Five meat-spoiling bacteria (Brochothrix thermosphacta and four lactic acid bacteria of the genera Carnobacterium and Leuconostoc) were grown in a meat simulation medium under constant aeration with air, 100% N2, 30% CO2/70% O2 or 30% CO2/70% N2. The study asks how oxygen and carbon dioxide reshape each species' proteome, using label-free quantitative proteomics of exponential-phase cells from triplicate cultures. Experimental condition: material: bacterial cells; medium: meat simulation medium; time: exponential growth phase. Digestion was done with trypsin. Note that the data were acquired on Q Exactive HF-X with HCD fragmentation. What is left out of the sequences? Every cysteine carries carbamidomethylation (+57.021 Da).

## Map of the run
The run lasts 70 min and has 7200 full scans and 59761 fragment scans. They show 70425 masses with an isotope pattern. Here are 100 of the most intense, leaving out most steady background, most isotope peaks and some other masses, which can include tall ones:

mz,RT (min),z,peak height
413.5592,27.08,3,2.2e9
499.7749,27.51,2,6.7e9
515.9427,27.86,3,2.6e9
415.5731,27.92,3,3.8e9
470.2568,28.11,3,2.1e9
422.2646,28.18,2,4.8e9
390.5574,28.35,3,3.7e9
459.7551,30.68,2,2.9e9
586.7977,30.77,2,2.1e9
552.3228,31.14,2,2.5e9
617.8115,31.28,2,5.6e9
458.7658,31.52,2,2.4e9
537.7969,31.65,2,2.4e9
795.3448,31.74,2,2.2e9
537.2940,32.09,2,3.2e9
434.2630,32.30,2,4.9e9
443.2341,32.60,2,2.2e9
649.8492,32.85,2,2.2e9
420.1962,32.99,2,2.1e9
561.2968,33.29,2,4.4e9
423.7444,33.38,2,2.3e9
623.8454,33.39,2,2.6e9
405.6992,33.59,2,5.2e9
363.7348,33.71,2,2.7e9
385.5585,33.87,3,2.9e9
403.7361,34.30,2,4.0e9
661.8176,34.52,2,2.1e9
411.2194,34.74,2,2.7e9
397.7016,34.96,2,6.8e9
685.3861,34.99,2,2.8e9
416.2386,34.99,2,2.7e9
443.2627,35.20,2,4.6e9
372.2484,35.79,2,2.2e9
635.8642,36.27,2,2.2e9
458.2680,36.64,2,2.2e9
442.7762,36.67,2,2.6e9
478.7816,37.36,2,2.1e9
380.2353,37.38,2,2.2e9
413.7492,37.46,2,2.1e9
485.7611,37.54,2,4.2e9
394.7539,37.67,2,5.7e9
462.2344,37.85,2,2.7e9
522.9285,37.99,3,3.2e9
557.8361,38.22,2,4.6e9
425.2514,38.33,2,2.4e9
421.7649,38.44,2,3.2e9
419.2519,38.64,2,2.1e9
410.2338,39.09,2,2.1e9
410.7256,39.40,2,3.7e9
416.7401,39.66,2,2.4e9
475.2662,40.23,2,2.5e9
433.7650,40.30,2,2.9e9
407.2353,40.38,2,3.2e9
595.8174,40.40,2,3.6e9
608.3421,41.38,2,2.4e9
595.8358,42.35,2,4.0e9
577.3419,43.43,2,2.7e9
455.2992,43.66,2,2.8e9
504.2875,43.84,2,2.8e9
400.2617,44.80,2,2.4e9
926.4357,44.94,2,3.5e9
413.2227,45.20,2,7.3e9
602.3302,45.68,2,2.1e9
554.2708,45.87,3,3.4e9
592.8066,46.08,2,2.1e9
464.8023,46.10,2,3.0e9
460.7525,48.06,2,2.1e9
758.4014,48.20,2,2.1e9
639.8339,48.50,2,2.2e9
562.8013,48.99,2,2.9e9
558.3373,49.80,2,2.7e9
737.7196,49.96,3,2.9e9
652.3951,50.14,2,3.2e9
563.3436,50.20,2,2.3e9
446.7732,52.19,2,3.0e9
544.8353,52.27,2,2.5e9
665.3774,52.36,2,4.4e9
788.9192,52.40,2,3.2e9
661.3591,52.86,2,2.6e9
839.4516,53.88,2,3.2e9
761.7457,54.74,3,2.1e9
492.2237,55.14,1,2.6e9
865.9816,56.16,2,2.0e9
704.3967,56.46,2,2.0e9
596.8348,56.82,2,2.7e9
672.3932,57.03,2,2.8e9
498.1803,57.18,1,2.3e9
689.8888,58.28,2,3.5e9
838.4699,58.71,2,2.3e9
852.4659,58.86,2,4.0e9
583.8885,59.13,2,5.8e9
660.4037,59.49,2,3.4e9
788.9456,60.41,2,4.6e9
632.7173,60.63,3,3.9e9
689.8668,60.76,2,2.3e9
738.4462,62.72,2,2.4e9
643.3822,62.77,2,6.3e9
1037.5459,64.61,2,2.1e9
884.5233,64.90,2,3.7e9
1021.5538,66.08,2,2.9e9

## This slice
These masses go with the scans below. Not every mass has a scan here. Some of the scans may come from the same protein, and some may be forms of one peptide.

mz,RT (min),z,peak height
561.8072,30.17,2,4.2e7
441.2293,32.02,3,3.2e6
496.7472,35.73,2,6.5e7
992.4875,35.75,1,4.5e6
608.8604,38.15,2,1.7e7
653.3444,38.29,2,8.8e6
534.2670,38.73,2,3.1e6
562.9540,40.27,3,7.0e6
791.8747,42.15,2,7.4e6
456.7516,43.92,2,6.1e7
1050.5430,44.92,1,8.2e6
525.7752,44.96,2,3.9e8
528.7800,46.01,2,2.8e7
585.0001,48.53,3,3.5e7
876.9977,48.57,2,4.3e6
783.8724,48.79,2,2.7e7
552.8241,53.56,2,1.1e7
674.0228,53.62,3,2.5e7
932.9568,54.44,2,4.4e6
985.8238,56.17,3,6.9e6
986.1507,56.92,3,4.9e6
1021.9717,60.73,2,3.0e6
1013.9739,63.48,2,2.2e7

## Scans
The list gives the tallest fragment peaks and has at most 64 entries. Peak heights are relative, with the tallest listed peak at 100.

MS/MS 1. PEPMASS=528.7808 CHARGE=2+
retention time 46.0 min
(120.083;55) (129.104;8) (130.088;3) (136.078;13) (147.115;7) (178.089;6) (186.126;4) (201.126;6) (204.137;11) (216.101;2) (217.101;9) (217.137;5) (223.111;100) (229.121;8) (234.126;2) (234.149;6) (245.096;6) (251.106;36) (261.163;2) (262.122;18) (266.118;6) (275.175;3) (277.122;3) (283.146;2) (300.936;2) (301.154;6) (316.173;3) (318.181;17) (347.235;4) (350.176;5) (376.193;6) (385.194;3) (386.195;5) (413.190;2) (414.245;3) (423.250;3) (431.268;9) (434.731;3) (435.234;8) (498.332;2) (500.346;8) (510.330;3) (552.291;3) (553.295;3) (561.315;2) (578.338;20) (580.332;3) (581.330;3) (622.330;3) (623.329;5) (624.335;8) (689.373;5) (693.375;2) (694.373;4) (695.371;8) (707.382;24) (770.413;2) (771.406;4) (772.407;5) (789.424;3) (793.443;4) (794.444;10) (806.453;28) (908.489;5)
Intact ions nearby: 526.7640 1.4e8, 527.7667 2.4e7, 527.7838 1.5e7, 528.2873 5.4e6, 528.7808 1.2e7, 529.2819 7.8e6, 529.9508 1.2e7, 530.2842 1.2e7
Peak assignments: y1 +K 147.115, y2 +G 204.137, y3 +N 318.181, y4 +L 431.268, y5 +F 578.338, y6 +E 707.382, y7 +V 806.453, b2 +SY 251.106, b3 +V 350.176, y1-H2O 129.104, y1-NH3 130.088, y2-H2O 186.126, y3-NH3 301.154, y4-NH3 414.245, y5-NH3 561.315, y6-H2O 689.373, y7-NH3 789.424, a2 223.111, internal VE-CO 201.126, internal VE 229.121, internal FL 261.163, internal EF 277.122, internal VEF 376.193, F immonium 120.083, Y immonium 136.078
Plausible peptides:
* SYVEFLNGK [very strong, 99%]
Source protein: DNA gyrase subunit B (gyrB, A0A1D2L125)

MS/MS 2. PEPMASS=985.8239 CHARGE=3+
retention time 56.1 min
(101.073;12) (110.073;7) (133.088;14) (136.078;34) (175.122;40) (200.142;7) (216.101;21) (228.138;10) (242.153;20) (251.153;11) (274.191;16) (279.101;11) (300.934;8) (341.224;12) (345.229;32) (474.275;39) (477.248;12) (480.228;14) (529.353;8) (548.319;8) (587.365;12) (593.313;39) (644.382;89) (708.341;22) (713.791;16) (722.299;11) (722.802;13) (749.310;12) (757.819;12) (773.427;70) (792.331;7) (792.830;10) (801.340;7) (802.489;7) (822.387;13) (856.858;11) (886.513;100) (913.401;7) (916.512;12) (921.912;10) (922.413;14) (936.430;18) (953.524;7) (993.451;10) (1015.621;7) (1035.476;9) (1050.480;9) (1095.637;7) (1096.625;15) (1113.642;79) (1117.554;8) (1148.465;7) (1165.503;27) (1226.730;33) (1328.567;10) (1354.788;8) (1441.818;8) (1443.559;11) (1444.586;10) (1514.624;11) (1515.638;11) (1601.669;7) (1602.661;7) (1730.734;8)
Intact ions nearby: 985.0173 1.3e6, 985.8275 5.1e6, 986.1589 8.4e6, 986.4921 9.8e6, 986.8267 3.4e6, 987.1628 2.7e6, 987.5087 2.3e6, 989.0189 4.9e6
Peak assignments: y1 +R 175.122, y2 +V 274.191, y3 +A 345.229, y4 +E 474.275, y5 +L 587.365, y6 +G 644.382, y7 +E 773.427, y8 +L 886.513, y10 +QV 1113.642, y11 +I 1226.730, y12 +Q 1354.788, y13 +S 1441.818, b2 +HL 251.153, b4 +ND 480.228, b5 +I 593.313, b6 +D 708.341, b7 +N 822.387, b8 +N 936.430, b9 +G 993.451, b10 +G 1050.480, b11 +D 1165.503, b12 +Y 1328.567, b13++ +D 722.299, b14 +A 1514.624, b14++ 757.819, b15 +S 1601.669, b15++ 801.340, b17++ +QI 921.912, b19++ +QV 1035.476, y10-H2O 1095.637, y10-NH3 1096.625, y10-H2O++ 548.319, b13-NH3++ 713.791, b14-NH3++ 749.310, b15-H2O++ 792.331, b15-NH3++ 792.830, b16-NH3++ 856.858, b17-NH3++ 913.401, internal LN-CO 200.142, internal SQ 216.101, internal LN 228.138, internal QI 242.153, internal DY 279.101, internal IQV 341.224, Q immonium 101.073, H immonium 110.073, Y immonium 136.078, b13++ isotope 722.802, b17++ isotope 922.413, b14 isotope 1515.638, b15 isotope 1602.661
Plausible peptides:
* HLNDIDNNGGDYDASQIQVLEGLEAVR [very strong, 99%]
Source protein: DNA gyrase subunit B (gyrB, A0A1D2L125)

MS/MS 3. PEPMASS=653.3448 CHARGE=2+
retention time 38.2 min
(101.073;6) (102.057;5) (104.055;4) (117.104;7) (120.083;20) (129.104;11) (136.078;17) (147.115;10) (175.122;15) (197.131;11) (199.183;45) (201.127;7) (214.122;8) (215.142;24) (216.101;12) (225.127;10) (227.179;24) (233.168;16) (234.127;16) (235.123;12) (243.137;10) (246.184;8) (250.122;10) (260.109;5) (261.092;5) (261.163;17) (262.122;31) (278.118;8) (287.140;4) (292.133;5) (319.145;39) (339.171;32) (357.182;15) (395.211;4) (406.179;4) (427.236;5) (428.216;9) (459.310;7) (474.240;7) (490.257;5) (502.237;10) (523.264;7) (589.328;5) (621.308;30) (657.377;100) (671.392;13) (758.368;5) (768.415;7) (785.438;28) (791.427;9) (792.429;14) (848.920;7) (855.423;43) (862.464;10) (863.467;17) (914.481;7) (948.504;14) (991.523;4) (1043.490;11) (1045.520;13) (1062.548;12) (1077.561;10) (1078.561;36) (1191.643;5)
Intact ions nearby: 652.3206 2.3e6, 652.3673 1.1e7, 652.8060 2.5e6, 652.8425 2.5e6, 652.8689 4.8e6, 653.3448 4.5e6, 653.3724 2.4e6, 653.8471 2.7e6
Peak assignments: y1 +K 147.115, y4 +VGR 459.310, y6 +PD 671.392, y7 +N 785.438, y8 +E 914.481, y9 +M 1045.520, y9++ 523.264, b2 +FL 261.163, y1-H2O 129.104, y7-NH3 768.415, a2 233.168, E immonium 102.057, M immonium 104.055, F immonium 120.083
Plausible peptides:
* FLMENPDVGRK [very strong, 98%]
Source protein: DNA gyrase subunit B (gyrB, A0A1D2L125)
Likely interfering peptide: ELNYQPNSLAR, charge 2, m/z 652.83; its peaks: y1 175.122, b2 243.137, b3 357.182, y6 657.377, y8 948.504, y9 1062.548

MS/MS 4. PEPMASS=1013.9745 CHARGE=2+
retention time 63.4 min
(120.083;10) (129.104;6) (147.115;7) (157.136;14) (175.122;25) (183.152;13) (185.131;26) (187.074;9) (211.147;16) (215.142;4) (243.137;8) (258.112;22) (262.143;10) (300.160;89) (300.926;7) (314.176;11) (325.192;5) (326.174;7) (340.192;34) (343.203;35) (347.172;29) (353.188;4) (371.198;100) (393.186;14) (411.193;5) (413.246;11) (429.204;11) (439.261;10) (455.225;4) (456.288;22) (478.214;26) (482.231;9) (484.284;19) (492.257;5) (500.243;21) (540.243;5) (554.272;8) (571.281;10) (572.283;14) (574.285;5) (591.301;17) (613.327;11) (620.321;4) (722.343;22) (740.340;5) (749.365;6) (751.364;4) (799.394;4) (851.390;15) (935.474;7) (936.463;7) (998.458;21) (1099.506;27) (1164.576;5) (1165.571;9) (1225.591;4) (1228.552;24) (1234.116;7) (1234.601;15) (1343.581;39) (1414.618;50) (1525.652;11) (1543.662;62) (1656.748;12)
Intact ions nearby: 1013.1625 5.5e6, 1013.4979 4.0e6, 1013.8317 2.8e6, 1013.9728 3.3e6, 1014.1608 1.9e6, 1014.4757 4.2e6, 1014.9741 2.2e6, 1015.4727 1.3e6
Peak assignments: y1 +R 175.122, y3 +GD 347.172, y4 +M 478.214, y5 +L 591.301, y6 +M 722.343, y7 +E 851.390, y8 +F 998.458, y9 +T 1099.506, y10 +E 1228.552, y11 +D 1343.581, y12 +A 1414.618, y13 +E 1543.662, y14 +I 1656.748, b2 +LA 185.131, b3 +D 300.160, b4 +A 371.198, b5 +I 484.284, b6 +E 613.327, b8 +AD 799.394, y13-H2O 1525.652, b4-H2O 353.188, a2 157.136, a4 343.203, a5 456.288, internal AD 187.074, internal IE-CO 215.142, internal IE 243.137, internal ADA 258.112, internal AIE 314.176, internal DAIE 429.204, F immonium 120.083
Plausible peptides:
* LADAIEADETFEMLMGDR [very strong, 99%]
Source protein: DNA gyrase subunit B (gyrB, A0A1D2L125)

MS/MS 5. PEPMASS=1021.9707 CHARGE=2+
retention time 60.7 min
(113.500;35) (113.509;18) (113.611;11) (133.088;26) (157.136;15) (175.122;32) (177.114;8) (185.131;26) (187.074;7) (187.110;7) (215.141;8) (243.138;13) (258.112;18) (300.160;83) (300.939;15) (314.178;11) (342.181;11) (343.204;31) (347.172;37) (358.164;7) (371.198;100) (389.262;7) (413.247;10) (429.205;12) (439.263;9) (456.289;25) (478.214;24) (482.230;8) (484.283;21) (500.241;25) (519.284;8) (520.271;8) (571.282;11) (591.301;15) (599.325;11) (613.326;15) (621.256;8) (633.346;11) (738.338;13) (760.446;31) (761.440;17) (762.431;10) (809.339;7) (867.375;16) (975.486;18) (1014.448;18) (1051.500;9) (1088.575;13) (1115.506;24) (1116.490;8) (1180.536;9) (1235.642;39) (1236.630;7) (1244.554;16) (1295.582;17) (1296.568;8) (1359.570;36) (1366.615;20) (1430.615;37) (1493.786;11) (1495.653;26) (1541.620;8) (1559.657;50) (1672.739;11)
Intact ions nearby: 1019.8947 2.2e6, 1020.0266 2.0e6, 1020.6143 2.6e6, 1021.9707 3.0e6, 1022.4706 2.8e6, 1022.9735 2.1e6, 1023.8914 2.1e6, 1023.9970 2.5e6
Relative to scan 4, the neutral mass is about 15.99 Da heavier. The peaks in common include that scan's b3, b4, b5, b6, y1, y3, y4 and y5. Moved by the same mass: scan 4's y6 to 738.338, y7 to 867.375, y8 to 1014.448, y9 to 1115.506, y10 to 1244.554.
Peak assignments: y1 +R 175.122, y3 +GD 347.172, y4 +M 478.214, y5 +L 591.301, y6 +M[+15.9949] 738.338, y7 +E 867.375, y8 +F 1014.448, y9 +T 1115.506, y10 +E 1244.554, y11 +D 1359.570, y12 +A 1430.615, y13 +E 1559.657, y14 +I 1672.739, b2 +LA 185.131, b3 +D 300.160, b4 +A 371.198, b5 +I 484.283, b6 +E 613.326, y9-CH4SO 1051.500, y11-CH4SO 1295.582, y12-CH4SO 1366.615, y13-CH4SO 1495.653, a2 157.136, a4 343.204, a5 456.289, internal AD 187.074, internal IE-CO 215.141, internal IE 243.138, internal ADA 258.112, internal DAIE 429.205
Plausible peptides:
* LADAIEADETFEM[+15.9949]LMGDR [very strong, 99%]
Source protein: DNA gyrase subunit B (gyrB, A0A1D2L125)

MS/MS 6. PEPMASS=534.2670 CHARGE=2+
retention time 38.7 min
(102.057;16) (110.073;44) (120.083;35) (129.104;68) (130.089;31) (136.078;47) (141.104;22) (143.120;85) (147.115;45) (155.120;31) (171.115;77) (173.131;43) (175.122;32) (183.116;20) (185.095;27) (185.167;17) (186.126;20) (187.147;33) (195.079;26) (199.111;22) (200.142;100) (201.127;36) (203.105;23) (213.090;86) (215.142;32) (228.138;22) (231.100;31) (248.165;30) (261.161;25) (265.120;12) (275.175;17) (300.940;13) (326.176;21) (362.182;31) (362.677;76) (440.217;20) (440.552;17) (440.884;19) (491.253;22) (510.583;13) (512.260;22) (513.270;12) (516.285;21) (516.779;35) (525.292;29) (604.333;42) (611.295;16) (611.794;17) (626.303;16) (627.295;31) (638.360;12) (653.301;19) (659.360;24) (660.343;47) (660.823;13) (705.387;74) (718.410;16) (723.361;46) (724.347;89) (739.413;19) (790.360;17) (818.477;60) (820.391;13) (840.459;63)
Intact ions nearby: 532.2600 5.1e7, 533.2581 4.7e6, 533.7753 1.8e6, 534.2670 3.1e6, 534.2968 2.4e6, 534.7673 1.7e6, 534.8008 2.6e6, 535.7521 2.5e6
Peak assignments: y1 +K 147.115, y4 +AM[+15.9949]F 512.260, y6 +PN[+0.9840] 724.347, y6++ 362.677, b2 +ET 231.100, b6 627.295, y1-H2O 129.104, y1-NH3 130.089, y6-CH4SO 660.343, y7-NH3 820.391, b2-H2O 213.090, b3-H2O 326.176, a1 102.057, a2 203.105, F immonium 120.083
Plausible peptides:
* ETLPN[+0.9840]AM[+15.9949]FK [strong, 95%]
Source protein: Translation initiation factor IF-1 (infA, A0A1D2KUH5)

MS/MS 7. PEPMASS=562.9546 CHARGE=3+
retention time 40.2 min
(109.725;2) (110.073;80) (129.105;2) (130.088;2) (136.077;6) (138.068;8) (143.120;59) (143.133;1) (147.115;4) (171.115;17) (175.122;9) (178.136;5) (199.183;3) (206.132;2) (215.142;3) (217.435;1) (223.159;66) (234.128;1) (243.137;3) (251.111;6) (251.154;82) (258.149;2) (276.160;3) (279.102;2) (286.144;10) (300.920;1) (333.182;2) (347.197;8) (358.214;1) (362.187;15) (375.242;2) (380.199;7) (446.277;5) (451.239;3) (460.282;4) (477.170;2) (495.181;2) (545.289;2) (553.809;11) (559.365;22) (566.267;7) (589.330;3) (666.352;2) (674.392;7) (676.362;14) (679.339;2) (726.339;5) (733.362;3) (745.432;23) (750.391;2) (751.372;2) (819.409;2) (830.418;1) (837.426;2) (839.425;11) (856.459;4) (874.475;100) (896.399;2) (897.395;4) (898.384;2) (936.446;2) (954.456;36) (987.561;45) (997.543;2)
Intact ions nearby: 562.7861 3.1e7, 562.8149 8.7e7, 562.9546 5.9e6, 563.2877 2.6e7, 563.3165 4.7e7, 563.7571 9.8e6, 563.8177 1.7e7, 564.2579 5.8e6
Peak assignments: y1 +K 147.115, y2 +E 276.160, y3 +G 333.182, y6 +YTE 726.339, y7 +I 839.425, b2 +EL 243.137, b6 751.372, y1-H2O 129.105, y1-NH3 130.088, y2-H2O 258.149, b6-H2O 733.362, b7-H2O 830.418, a2 215.142, H immonium 110.073, Y immonium 136.077
Plausible peptides:
* ELLHEEPIYTEGEK [strong, 95%]
Source protein: DNA gyrase subunit B (gyrB, A0A1D2L125)
Likely interfering peptide: HLEADLASIR, charge 2, m/z 562.81; its peaks: y1 175.122, b2 251.154, y3 375.242, b3 380.199, y4 446.277, b4 451.239, y5 559.365, b5 566.267, y6 674.392, y7 745.432, b7 750.391, b8 837.426, y8 874.475, y9 987.561

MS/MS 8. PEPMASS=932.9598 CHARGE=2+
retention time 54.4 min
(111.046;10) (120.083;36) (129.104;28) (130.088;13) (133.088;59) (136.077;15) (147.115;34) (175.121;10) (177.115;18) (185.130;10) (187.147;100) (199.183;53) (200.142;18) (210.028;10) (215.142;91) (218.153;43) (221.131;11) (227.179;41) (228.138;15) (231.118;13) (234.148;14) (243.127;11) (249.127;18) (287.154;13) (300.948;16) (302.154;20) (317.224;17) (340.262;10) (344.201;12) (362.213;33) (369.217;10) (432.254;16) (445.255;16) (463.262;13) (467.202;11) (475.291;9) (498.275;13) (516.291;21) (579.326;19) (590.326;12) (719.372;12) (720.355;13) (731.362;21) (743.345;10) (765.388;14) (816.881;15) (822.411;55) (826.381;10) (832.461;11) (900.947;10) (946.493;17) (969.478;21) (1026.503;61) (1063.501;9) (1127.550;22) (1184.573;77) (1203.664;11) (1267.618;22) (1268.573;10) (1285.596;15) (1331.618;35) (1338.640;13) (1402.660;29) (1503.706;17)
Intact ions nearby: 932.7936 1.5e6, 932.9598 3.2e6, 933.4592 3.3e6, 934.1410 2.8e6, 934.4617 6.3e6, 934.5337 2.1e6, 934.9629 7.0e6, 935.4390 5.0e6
Peak assignments: y1 +K 147.115, y2 +A 218.153, y3 +V 317.224, y4 +D 432.254, y5 +F 579.326, y7 +GE 765.388, y8 +G 822.411, y9 +F 969.478, y10 +G 1026.503, y11 +T 1127.550, y12 +G 1184.573, y13 +M[+15.9949] 1331.618, y14 +A 1402.660, y15 +T 1503.706, b2 +TI 215.142, b3 +F 362.213, b4 +T 463.262, y1-H2O 129.104, y1-NH3 130.088, y2-H2O 200.142, y13-CH4SO 1267.618, y15-H2O++ 743.345, y16-H2O++ 816.881, b3-H2O 344.201, b4-H2O 445.255, b5-H2O 516.291, b7-H2O 720.355, b13-H2O 1268.573, a2 187.147, internal FT-CO 221.131, internal FT-H2O 231.118, internal FT 249.127, internal FTAM[+15.9949] 467.202, F immonium 120.083
Plausible peptides:
* TIFTAM[+15.9949]GTGFGGEFDVAK [very strong, 99%]
Source protein: DNA gyrase subunit B (gyrB, A0A1D2L125)

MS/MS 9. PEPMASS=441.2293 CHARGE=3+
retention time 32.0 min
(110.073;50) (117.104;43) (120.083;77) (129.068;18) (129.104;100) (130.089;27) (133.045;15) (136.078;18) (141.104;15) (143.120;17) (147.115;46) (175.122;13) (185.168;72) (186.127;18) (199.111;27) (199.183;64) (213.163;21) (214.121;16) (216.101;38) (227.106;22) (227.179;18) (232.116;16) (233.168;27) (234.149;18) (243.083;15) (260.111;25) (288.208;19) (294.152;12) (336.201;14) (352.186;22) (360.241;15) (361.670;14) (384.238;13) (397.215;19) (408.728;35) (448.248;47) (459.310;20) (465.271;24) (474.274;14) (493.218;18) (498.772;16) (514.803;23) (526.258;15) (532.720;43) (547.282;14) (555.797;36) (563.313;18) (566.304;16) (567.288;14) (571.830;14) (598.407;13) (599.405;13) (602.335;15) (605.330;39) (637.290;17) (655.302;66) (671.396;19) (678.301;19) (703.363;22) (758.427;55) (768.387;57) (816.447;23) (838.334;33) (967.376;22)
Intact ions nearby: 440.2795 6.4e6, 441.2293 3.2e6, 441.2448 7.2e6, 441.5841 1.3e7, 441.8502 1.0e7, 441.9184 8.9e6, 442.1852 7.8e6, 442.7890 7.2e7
Relative to scan 3, the neutral mass is about 15.99 Da heavier. Shared peaks include that scan's y1, y4 and y6.
Peak assignments: y1 +K 147.115, y3 +GR 360.241, y4 +V 459.310, y6 +PD 671.396, y6++ 336.201, y1-H2O 129.104, y1-NH3 130.089, a2 233.168, F immonium 120.083
Plausible peptides:
* FLM[+15.9949]ENPDVGRK [strong, 90%]
Source protein: DNA gyrase subunit B (gyrB, A0A1D2L125)

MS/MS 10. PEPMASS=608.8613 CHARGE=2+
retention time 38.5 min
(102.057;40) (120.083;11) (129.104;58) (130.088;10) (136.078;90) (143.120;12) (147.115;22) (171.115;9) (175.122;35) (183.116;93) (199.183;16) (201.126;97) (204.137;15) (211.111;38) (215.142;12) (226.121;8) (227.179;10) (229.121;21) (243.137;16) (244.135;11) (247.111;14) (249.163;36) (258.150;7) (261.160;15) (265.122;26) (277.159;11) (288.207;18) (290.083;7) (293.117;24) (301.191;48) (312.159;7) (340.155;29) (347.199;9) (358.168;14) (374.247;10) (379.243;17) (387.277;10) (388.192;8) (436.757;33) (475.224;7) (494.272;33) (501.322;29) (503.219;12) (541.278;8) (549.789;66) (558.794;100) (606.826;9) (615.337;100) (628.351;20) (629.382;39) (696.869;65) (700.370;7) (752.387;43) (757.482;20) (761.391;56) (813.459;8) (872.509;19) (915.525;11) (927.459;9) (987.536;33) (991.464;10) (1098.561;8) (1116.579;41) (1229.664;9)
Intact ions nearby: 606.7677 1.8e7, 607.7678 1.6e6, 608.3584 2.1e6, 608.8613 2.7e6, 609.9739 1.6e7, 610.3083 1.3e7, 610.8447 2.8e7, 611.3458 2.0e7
Peak assignments: no ion series assigned
Plausible peptides: unassigned

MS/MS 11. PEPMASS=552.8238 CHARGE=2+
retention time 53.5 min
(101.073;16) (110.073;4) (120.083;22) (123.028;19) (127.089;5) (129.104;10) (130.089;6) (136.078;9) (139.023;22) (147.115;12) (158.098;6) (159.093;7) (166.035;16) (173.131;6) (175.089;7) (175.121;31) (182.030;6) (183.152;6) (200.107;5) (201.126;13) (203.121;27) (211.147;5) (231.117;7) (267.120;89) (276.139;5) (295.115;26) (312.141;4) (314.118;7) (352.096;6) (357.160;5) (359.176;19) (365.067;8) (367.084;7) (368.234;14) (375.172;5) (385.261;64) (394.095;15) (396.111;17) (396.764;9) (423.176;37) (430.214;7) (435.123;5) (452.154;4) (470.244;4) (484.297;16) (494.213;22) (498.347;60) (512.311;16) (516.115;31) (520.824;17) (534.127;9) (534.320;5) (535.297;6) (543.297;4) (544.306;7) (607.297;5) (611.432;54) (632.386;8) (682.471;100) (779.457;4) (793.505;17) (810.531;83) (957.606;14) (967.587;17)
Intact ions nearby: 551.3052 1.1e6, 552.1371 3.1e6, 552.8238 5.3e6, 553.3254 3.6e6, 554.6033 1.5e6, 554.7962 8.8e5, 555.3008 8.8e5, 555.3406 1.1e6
Peak assignments: y1 +R 175.121, y3 +PI 385.261, y4 +L 498.347, y5 +I 611.432, y6 +A 682.471, y7 +Q 810.531, y8 +F 957.606, b2 +M[+15.9949]F 295.115, b3 +Q 423.176, b4 +A 494.213, b5 +I 607.297, y3-NH3 368.234, y7-NH3 793.505, b2-CH4SO 231.117, b3-CH4SO 359.176, b4-CH4SO 430.214, b5-CH4SO 543.297, a2 267.120, precursor-CH4SO++ 520.824, precursor-NH3++ 544.306, internal LP-CO 183.152, internal QA 200.107, internal LP 211.147, internal FQ 276.139, Q immonium 101.073, F immonium 120.083
Plausible peptides:
* M[+15.9949]FQAILPIR [very strong, 99%]
Source protein: DNA gyrase subunit B (gyrB, A0A1D2L125)

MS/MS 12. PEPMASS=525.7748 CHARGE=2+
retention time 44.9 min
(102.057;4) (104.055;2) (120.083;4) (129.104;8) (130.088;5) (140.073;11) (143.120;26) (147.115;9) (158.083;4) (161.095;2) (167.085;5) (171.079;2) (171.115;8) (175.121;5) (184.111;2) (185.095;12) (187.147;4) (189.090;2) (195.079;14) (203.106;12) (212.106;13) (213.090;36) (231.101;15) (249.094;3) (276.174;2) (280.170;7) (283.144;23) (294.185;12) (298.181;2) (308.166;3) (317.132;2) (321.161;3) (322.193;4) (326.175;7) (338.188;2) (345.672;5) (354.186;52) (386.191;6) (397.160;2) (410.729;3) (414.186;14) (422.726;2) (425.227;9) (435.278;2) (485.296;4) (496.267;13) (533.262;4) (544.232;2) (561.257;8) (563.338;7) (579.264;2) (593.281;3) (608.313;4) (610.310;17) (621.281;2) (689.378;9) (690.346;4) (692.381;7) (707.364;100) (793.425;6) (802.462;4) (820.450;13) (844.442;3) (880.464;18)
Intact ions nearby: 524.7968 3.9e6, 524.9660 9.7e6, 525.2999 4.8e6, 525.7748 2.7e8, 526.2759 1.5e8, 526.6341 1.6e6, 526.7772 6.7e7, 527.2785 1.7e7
Compared with scan 6, this peptide measures about 16.98 Da lighter. The peaks in common include scan 6's b2 and y1. Shifted by that mass, divided by the ion's charge: scan 6's y6 to 707.364, y6++ to 354.186.
Peak assignments: y1 +K 147.115, y2 +F 294.185, y3 +M 425.227, y4 +A 496.267, y5 +N 610.310, y6 +P 707.364, y6++ 354.186, y7 +L 820.450, y7++ 410.729, b2 +ET 231.101, y1-H2O 129.104, y1-NH3 130.088, y2-H2O 276.174, y5-NH3 593.281, y6-NH3++ 345.672, b2-H2O 213.090, b3-H2O 326.175, b6-H2O 608.313, a1 102.057, a2 203.106, internal PN-CO 184.111, internal PN 212.106, internal PNA 283.144, internal NAM 317.132, internal PNAM 414.186, internal PNAMF 561.257, M immonium 104.055, F immonium 120.083
Plausible peptides:
* ETLPNAMFK [very strong, 99%]
Source protein: Translation initiation factor IF-1 (infA, A0A1D2KUH5)
Likely interfering peptide: GLSTEQIFR, charge 2, m/z 525.79; its peaks: b2 171.115, y1 175.121, y2 322.193, y3 435.278, y4 563.338, y5 692.381, y7 880.464

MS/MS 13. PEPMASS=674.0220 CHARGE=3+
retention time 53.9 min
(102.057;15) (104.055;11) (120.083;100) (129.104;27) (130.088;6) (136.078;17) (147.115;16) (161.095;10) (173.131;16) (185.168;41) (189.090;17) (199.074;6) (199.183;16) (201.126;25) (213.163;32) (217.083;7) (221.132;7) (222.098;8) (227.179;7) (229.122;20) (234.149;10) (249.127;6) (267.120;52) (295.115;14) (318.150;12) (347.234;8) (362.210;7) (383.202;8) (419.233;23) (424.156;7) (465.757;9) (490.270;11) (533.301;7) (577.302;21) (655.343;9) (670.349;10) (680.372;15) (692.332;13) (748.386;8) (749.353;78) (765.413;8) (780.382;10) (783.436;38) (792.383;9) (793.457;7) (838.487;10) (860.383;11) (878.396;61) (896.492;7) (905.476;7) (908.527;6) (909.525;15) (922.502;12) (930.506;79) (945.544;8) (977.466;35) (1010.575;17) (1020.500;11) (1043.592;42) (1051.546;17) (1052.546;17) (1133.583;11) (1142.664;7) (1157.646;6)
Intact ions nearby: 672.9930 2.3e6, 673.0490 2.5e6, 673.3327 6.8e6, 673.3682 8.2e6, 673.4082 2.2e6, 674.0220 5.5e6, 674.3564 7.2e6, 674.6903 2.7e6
Peak assignments: y1 +K 147.115, y4 +GSA 362.210, y5 +G 419.233, y6 +A 490.270, y7 +S 577.302, y8 +D 692.332, y9 +G 749.353, y10 +E 878.396, y11 +V 977.466, b6 670.349, b7 +L 783.436, b8 +F 930.506, b8++ 465.757, b9 +I 1043.592, b10 +V 1142.664, y1-H2O 129.104, y1-NH3 130.088, y2-NH3 201.126, y10-H2O 860.383, internal IV-CO 185.168, internal SE-CO 189.090, internal SE-H2O 199.074, internal IV 213.163, internal SE 217.083, internal DL 229.122, internal PDLSEL 655.343, E immonium 102.057, F immonium 120.083
Plausible peptides:
* KPDLSELFIVEGDSAGGSAK [strong, 95%]
Source protein: DNA gyrase subunit B (gyrB, A0A1D2L125)

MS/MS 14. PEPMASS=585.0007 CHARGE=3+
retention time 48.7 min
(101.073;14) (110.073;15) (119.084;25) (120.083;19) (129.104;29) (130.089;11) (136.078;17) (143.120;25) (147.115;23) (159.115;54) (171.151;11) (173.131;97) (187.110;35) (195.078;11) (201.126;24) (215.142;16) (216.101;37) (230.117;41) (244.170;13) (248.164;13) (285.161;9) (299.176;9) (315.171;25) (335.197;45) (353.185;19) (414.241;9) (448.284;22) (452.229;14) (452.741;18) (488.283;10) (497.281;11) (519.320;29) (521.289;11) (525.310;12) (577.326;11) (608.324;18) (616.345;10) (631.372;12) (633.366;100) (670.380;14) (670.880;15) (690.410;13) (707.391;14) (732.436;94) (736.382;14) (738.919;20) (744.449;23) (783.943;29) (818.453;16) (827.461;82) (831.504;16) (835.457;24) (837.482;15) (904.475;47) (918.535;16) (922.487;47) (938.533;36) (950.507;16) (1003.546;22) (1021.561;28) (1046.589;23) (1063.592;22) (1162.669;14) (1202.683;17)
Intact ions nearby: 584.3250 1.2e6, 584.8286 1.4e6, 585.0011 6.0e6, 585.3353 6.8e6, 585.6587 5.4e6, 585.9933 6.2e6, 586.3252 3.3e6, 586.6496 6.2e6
Peak assignments: y1 +K 147.115, y2 +T 248.164, y3 +S 335.197, y4 +L 448.284, y5 +A 519.320, y6 +N 633.366, y7 +V 732.436, y8 +V 831.504, y9 +S 918.535, y11 +GA 1046.589, y13 +GV 1202.683, y14++ +H 670.380, y17++ +GGL 783.943, y18++ +S 827.461, b2 +VS 187.110, b5 +GGL 414.241, b7 +HG 608.324, b8 +V 707.391, b10 +GA 835.457, b11 +S 922.487, b12 +V 1021.561, y1-H2O 129.104, y1-NH3 130.089, y6-NH3 616.345, y18-H2O++ 818.453, b11-H2O 904.475, b11-H2O++ 452.741, b12-H2O 1003.546, a2 159.115, internal LS-CO 173.131, internal LS 201.126, internal GAS 216.101, internal VNA 285.161, internal NAL 299.176, internal SGGL 315.171, H immonium 110.073, y14++ isotope 670.880
Plausible peptides:
* VSGGLHGVGASVVNALSTK [very strong, 99%]
Source protein: DNA gyrase subunit B (gyrB, A0A1D2L125)

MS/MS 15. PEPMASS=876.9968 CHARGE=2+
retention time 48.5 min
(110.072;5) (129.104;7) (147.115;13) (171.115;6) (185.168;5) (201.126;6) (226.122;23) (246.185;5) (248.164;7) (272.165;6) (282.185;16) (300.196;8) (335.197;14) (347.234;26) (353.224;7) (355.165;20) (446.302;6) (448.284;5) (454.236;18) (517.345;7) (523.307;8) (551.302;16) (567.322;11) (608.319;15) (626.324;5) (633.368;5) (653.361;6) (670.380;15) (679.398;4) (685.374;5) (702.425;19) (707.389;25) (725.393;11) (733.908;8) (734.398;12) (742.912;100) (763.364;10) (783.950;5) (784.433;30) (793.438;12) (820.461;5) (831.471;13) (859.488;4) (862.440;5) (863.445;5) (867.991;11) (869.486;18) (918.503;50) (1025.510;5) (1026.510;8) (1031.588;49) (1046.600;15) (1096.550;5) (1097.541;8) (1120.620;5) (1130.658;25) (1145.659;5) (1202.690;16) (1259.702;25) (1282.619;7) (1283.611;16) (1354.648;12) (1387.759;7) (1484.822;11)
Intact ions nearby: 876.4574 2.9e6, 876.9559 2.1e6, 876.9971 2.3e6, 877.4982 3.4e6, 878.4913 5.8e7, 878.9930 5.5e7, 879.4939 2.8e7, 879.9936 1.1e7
Same neutral mass as scan 14, at another charge and at about the same time. The peaks in common include that scan's y2, y3, y4, y6, y11, y13, y14++ and y17++.
Peak assignments: y1 +K 147.115, y2 +T 248.164, y3 +S 335.197, y4 +L 448.284, y6 +NA 633.368, y11 1046.600, y12 +V 1145.659, y13 +G 1202.690, y14++ +H 670.380, y17++ +GGL 783.950, b6 551.302, b7 +G 608.319, b8 +V 707.389, b13 1120.620, b15++ +NA 653.361, y1-H2O 129.104, b3-H2O 226.122, a6 523.307, a8 679.398, precursor-H2O++ 867.991, internal ALS 272.165, H immonium 110.072
Plausible peptides:
* VSGGLHGVGASVVNALSTK [very strong, 99%]
Source protein: DNA gyrase subunit B (gyrB, A0A1D2L125)

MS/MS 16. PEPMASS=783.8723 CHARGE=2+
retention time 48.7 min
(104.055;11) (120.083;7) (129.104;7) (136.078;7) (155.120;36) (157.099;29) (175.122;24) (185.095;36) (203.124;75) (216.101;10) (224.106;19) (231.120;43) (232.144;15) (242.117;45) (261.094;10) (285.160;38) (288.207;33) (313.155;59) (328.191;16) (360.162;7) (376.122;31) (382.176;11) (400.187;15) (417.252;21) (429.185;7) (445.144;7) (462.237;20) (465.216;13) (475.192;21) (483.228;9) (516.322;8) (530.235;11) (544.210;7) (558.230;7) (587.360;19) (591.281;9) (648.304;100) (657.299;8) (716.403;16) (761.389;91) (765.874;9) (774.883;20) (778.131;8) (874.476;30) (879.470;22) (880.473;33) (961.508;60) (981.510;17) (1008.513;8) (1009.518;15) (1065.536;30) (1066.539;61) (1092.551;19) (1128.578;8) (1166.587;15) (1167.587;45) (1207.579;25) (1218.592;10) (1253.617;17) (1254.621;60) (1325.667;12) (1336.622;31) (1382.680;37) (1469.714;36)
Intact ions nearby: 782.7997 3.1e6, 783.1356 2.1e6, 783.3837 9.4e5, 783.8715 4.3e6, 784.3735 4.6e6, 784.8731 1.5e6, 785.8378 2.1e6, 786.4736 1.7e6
Peak assignments: y1 +R 175.122, y2 +G 232.144, y4 +TE 462.237, y5 +E 591.281, y6 +G 648.304, y7 +I 761.389, y8 +I 874.476, y9 +S 961.508, y10 +M 1092.551, y11 +D 1207.579, y12 +E 1336.622, b2 +VM 231.120, b3 +E 360.162, b4 +D 475.192, a2 203.124, internal MED 376.122, M immonium 104.055
Plausible peptides:
* VMEDMSIIGETEGR [very strong, 99%]
Source protein: DNA gyrase subunit B (gyrB, A0A1D2L125)

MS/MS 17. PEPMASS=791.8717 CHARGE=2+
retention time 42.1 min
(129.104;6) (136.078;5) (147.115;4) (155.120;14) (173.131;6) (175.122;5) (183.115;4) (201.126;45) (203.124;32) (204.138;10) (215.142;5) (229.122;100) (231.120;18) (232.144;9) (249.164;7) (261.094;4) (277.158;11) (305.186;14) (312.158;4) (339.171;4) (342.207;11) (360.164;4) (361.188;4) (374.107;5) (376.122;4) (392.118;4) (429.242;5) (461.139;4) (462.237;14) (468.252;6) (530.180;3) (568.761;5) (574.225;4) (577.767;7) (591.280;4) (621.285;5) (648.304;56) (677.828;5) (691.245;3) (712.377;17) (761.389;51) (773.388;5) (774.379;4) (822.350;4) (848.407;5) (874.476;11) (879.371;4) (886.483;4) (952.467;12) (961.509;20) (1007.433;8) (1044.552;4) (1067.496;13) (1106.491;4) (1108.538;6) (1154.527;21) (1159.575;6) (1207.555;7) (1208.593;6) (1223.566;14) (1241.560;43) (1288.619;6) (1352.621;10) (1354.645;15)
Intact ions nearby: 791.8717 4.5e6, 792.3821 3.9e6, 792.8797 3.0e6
Relative to scan 16, the neutral mass is about 16.00 Da heavier. Shared peaks include scan 16's y1, y2, y4, y5, y6, y7, y8 and y9. Moved by the same mass: scan 16's y10 to 1108.538, y11 to 1223.566, y12 to 1352.621.
Peak assignments: y1 +R 175.122, y2 +G 232.144, y3 +E 361.188, y4 +T 462.237, y5 +E 591.280, y6 +G 648.304, y7 +I 761.389, y8 +I 874.476, y9 +S 961.509, y10 +M[+15.9949] 1108.538, y11 +D 1223.566, y12 +E 1352.621, b2 +VM 231.120, b3 +E 360.164, b7 822.350, y10-CH4SO 1044.552, y11-CH4SO 1159.575, y12-CH4SO 1288.619, a2 203.124, internal EDM[+15.9949]-H2O 374.107, internal MED 376.122, internal EDM[+15.9949] 392.118
Plausible peptides:
* VMEDM[+15.9949]SIIGETEGR [very strong, 99%]
Source protein: DNA gyrase subunit B (gyrB, A0A1D2L125)

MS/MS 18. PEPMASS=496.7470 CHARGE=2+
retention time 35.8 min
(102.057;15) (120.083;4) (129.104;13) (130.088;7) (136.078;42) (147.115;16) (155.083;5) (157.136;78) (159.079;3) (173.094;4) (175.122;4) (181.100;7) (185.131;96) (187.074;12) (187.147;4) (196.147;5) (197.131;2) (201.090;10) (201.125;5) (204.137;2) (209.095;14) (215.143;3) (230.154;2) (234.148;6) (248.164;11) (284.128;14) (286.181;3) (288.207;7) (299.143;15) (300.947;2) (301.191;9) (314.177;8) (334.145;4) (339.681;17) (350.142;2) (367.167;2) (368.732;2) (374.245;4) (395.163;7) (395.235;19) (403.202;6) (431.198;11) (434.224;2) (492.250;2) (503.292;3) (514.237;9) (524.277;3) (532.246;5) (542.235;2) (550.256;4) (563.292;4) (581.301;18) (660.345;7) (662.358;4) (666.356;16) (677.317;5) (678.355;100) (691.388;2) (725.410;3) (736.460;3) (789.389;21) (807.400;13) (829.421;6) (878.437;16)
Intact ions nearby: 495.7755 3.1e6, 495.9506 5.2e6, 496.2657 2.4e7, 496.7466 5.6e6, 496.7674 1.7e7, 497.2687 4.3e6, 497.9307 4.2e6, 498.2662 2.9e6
Peak assignments: y1 +K 147.115, y4 +GGI 374.245, y5 +E 503.292, y6 +Y 666.356, y7 +Y 829.421, y1-H2O 129.104, y1-NH3 130.088, a2 299.143, E immonium 102.057, Y immonium 136.078
Plausible peptides:
* YYYEGGIK [strong, 90%]
Source protein: DNA gyrase subunit B (gyrB, A0A1D2L125)

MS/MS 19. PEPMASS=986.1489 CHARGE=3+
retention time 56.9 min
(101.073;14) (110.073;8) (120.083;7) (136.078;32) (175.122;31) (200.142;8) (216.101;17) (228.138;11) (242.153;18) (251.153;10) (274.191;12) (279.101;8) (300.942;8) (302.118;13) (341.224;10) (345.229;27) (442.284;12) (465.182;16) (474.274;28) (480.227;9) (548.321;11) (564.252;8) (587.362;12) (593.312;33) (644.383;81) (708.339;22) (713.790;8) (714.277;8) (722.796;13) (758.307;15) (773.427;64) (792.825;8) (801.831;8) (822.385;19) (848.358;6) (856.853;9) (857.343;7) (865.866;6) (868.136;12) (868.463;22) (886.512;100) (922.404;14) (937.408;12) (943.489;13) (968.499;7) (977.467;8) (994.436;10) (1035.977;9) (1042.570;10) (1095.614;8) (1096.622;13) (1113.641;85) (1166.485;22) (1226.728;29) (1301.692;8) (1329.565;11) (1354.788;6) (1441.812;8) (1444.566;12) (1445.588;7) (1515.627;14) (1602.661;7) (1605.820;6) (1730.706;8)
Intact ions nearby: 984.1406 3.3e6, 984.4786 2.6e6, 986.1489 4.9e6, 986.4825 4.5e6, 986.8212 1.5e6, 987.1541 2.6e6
Relative to scan 2, the neutral mass is about 0.98 Da heavier. Recurring here: that scan's y5, y6, y7, y8, y10, y11, y12 and y13. Moved by the same mass, divided by the ion's charge: that scan's b8 to 937.408, b9 to 994.436, b11 to 1166.485, b12 to 1329.565, b13++ to 722.796.
Peak assignments: y1 +R 175.122, y2 +V 274.191, y3 +A 345.229, y4 +E 474.274, y5 +L 587.362, y6 +G 644.383, y7 +E 773.427, y8 +L 886.512, y10 +QV 1113.641, y11 +I 1226.728, y12 +Q 1354.788, y13 +S 1441.812, b2 +HL 251.153, b4 +ND 480.227, b5 +I 593.312, b6 +D 708.339, b7 +N 822.385, b8 +N[+0.9840] 937.408, b9 +G 994.436, b11 +GD 1166.485, b12 +Y 1329.565, b13++ +D 722.796, b14 +A 1515.627, b14++ 758.307, b15 +S 1602.661, b15++ 801.831, b16 +Q 1730.706, b16++ 865.866, b17++ +I 922.404, b19++ +QV 1035.977, y10-NH3 1096.622, y10-H2O++ 548.321, b13-H2O++ 713.790, b13-NH3++ 714.277, b15-H2O++ 792.825, b16-H2O++ 856.853, b16-NH3++ 857.343, internal LN-CO 200.142, internal SQ 216.101, internal LN 228.138, internal QI 242.153, internal DY 279.101, internal IQV 341.224, Q immonium 101.073, H immonium 110.073, Y immonium 136.078
Plausible peptides:
* HLNDIDNN[+0.9840]GGDYDASQIQVLEGLEAVR [very strong, 98%]
Source protein: DNA gyrase subunit B (gyrB, A0A1D2L125)

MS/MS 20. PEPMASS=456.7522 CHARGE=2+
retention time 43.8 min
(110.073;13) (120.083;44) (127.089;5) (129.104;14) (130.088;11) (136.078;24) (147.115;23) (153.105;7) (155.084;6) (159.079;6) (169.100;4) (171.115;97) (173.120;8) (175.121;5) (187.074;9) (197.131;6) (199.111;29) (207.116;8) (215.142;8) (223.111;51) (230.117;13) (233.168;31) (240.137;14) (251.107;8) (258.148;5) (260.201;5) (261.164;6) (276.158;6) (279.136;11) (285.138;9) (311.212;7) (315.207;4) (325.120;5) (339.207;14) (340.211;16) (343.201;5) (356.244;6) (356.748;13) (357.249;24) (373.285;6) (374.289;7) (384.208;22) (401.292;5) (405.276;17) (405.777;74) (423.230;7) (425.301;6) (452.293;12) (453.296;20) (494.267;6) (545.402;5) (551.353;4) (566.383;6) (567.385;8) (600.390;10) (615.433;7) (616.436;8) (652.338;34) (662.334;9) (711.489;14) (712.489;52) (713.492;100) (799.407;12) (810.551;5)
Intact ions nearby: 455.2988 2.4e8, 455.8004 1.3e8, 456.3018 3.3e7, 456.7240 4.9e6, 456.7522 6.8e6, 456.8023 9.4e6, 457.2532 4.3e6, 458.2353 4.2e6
Peak assignments: y1 +K 147.115, y2 +E 276.158, y3 +F 423.230, y4 +A 494.267, y6 +SA 652.338, y7 +F 799.407, b2 +LF 261.164, y1-H2O 129.104, y1-NH3 130.088, y2-H2O 258.148, a2 233.168, F immonium 120.083
Plausible peptides:
* LFSAAFEK [very strong, 99%]
Source protein: DNA gyrase subunit B (gyrB, A0A1D2L125)

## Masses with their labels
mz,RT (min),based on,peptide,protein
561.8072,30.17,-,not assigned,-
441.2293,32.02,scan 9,FLM[+15.9949]ENPDVGRK,gyrB
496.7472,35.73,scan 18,YYYEGGIK,gyrB
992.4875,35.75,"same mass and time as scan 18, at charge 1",YYYEGGIK,gyrB
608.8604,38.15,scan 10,not assigned,-
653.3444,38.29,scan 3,FLMENPDVGRK,gyrB
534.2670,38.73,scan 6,ETLPN[+0.9840]AM[+15.9949]FK,infA
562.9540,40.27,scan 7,ELLHEEPIYTEGEK,gyrB
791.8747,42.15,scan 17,VMEDM[+15.9949]SIIGETEGR,gyrB
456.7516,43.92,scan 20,LFSAAFEK,gyrB
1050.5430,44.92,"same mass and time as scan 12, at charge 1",ETLPNAMFK,infA
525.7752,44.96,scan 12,ETLPNAMFK,infA
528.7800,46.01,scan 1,SYVEFLNGK,gyrB
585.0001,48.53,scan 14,VSGGLHGVGASVVNALSTK,gyrB
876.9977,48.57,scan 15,VSGGLHGVGASVVNALSTK,gyrB
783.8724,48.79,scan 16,VMEDMSIIGETEGR,gyrB
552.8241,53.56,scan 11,M[+15.9949]FQAILPIR,gyrB
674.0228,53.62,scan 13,KPDLSELFIVEGDSAGGSAK,gyrB
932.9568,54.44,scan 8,TIFTAM[+15.9949]GTGFGGEFDVAK,gyrB
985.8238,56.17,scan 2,HLNDIDNNGGDYDASQIQVLEGLEAVR,gyrB
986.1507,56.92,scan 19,HLNDIDNN[+0.9840]GGDYDASQIQVLEGLEAVR,gyrB
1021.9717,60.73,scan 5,LADAIEADETFEM[+15.9949]LMGDR,gyrB
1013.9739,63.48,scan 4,LADAIEADETFEMLMGDR,gyrB

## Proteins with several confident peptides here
- Scans 1, 2, 3, 4, 5, 7, 8, 9, 11, 13, 14, 15, 16, 17, 18, 19 and 20: 12 peptides of DNA gyrase subunit B (gyrB, A0A1D2L125). These scans cover residues 5-31, 121-139, 160-173, 228-244, 246-259, 364-382, 426-445, 451-459, 481-498 and 609-626 of its 646 residues.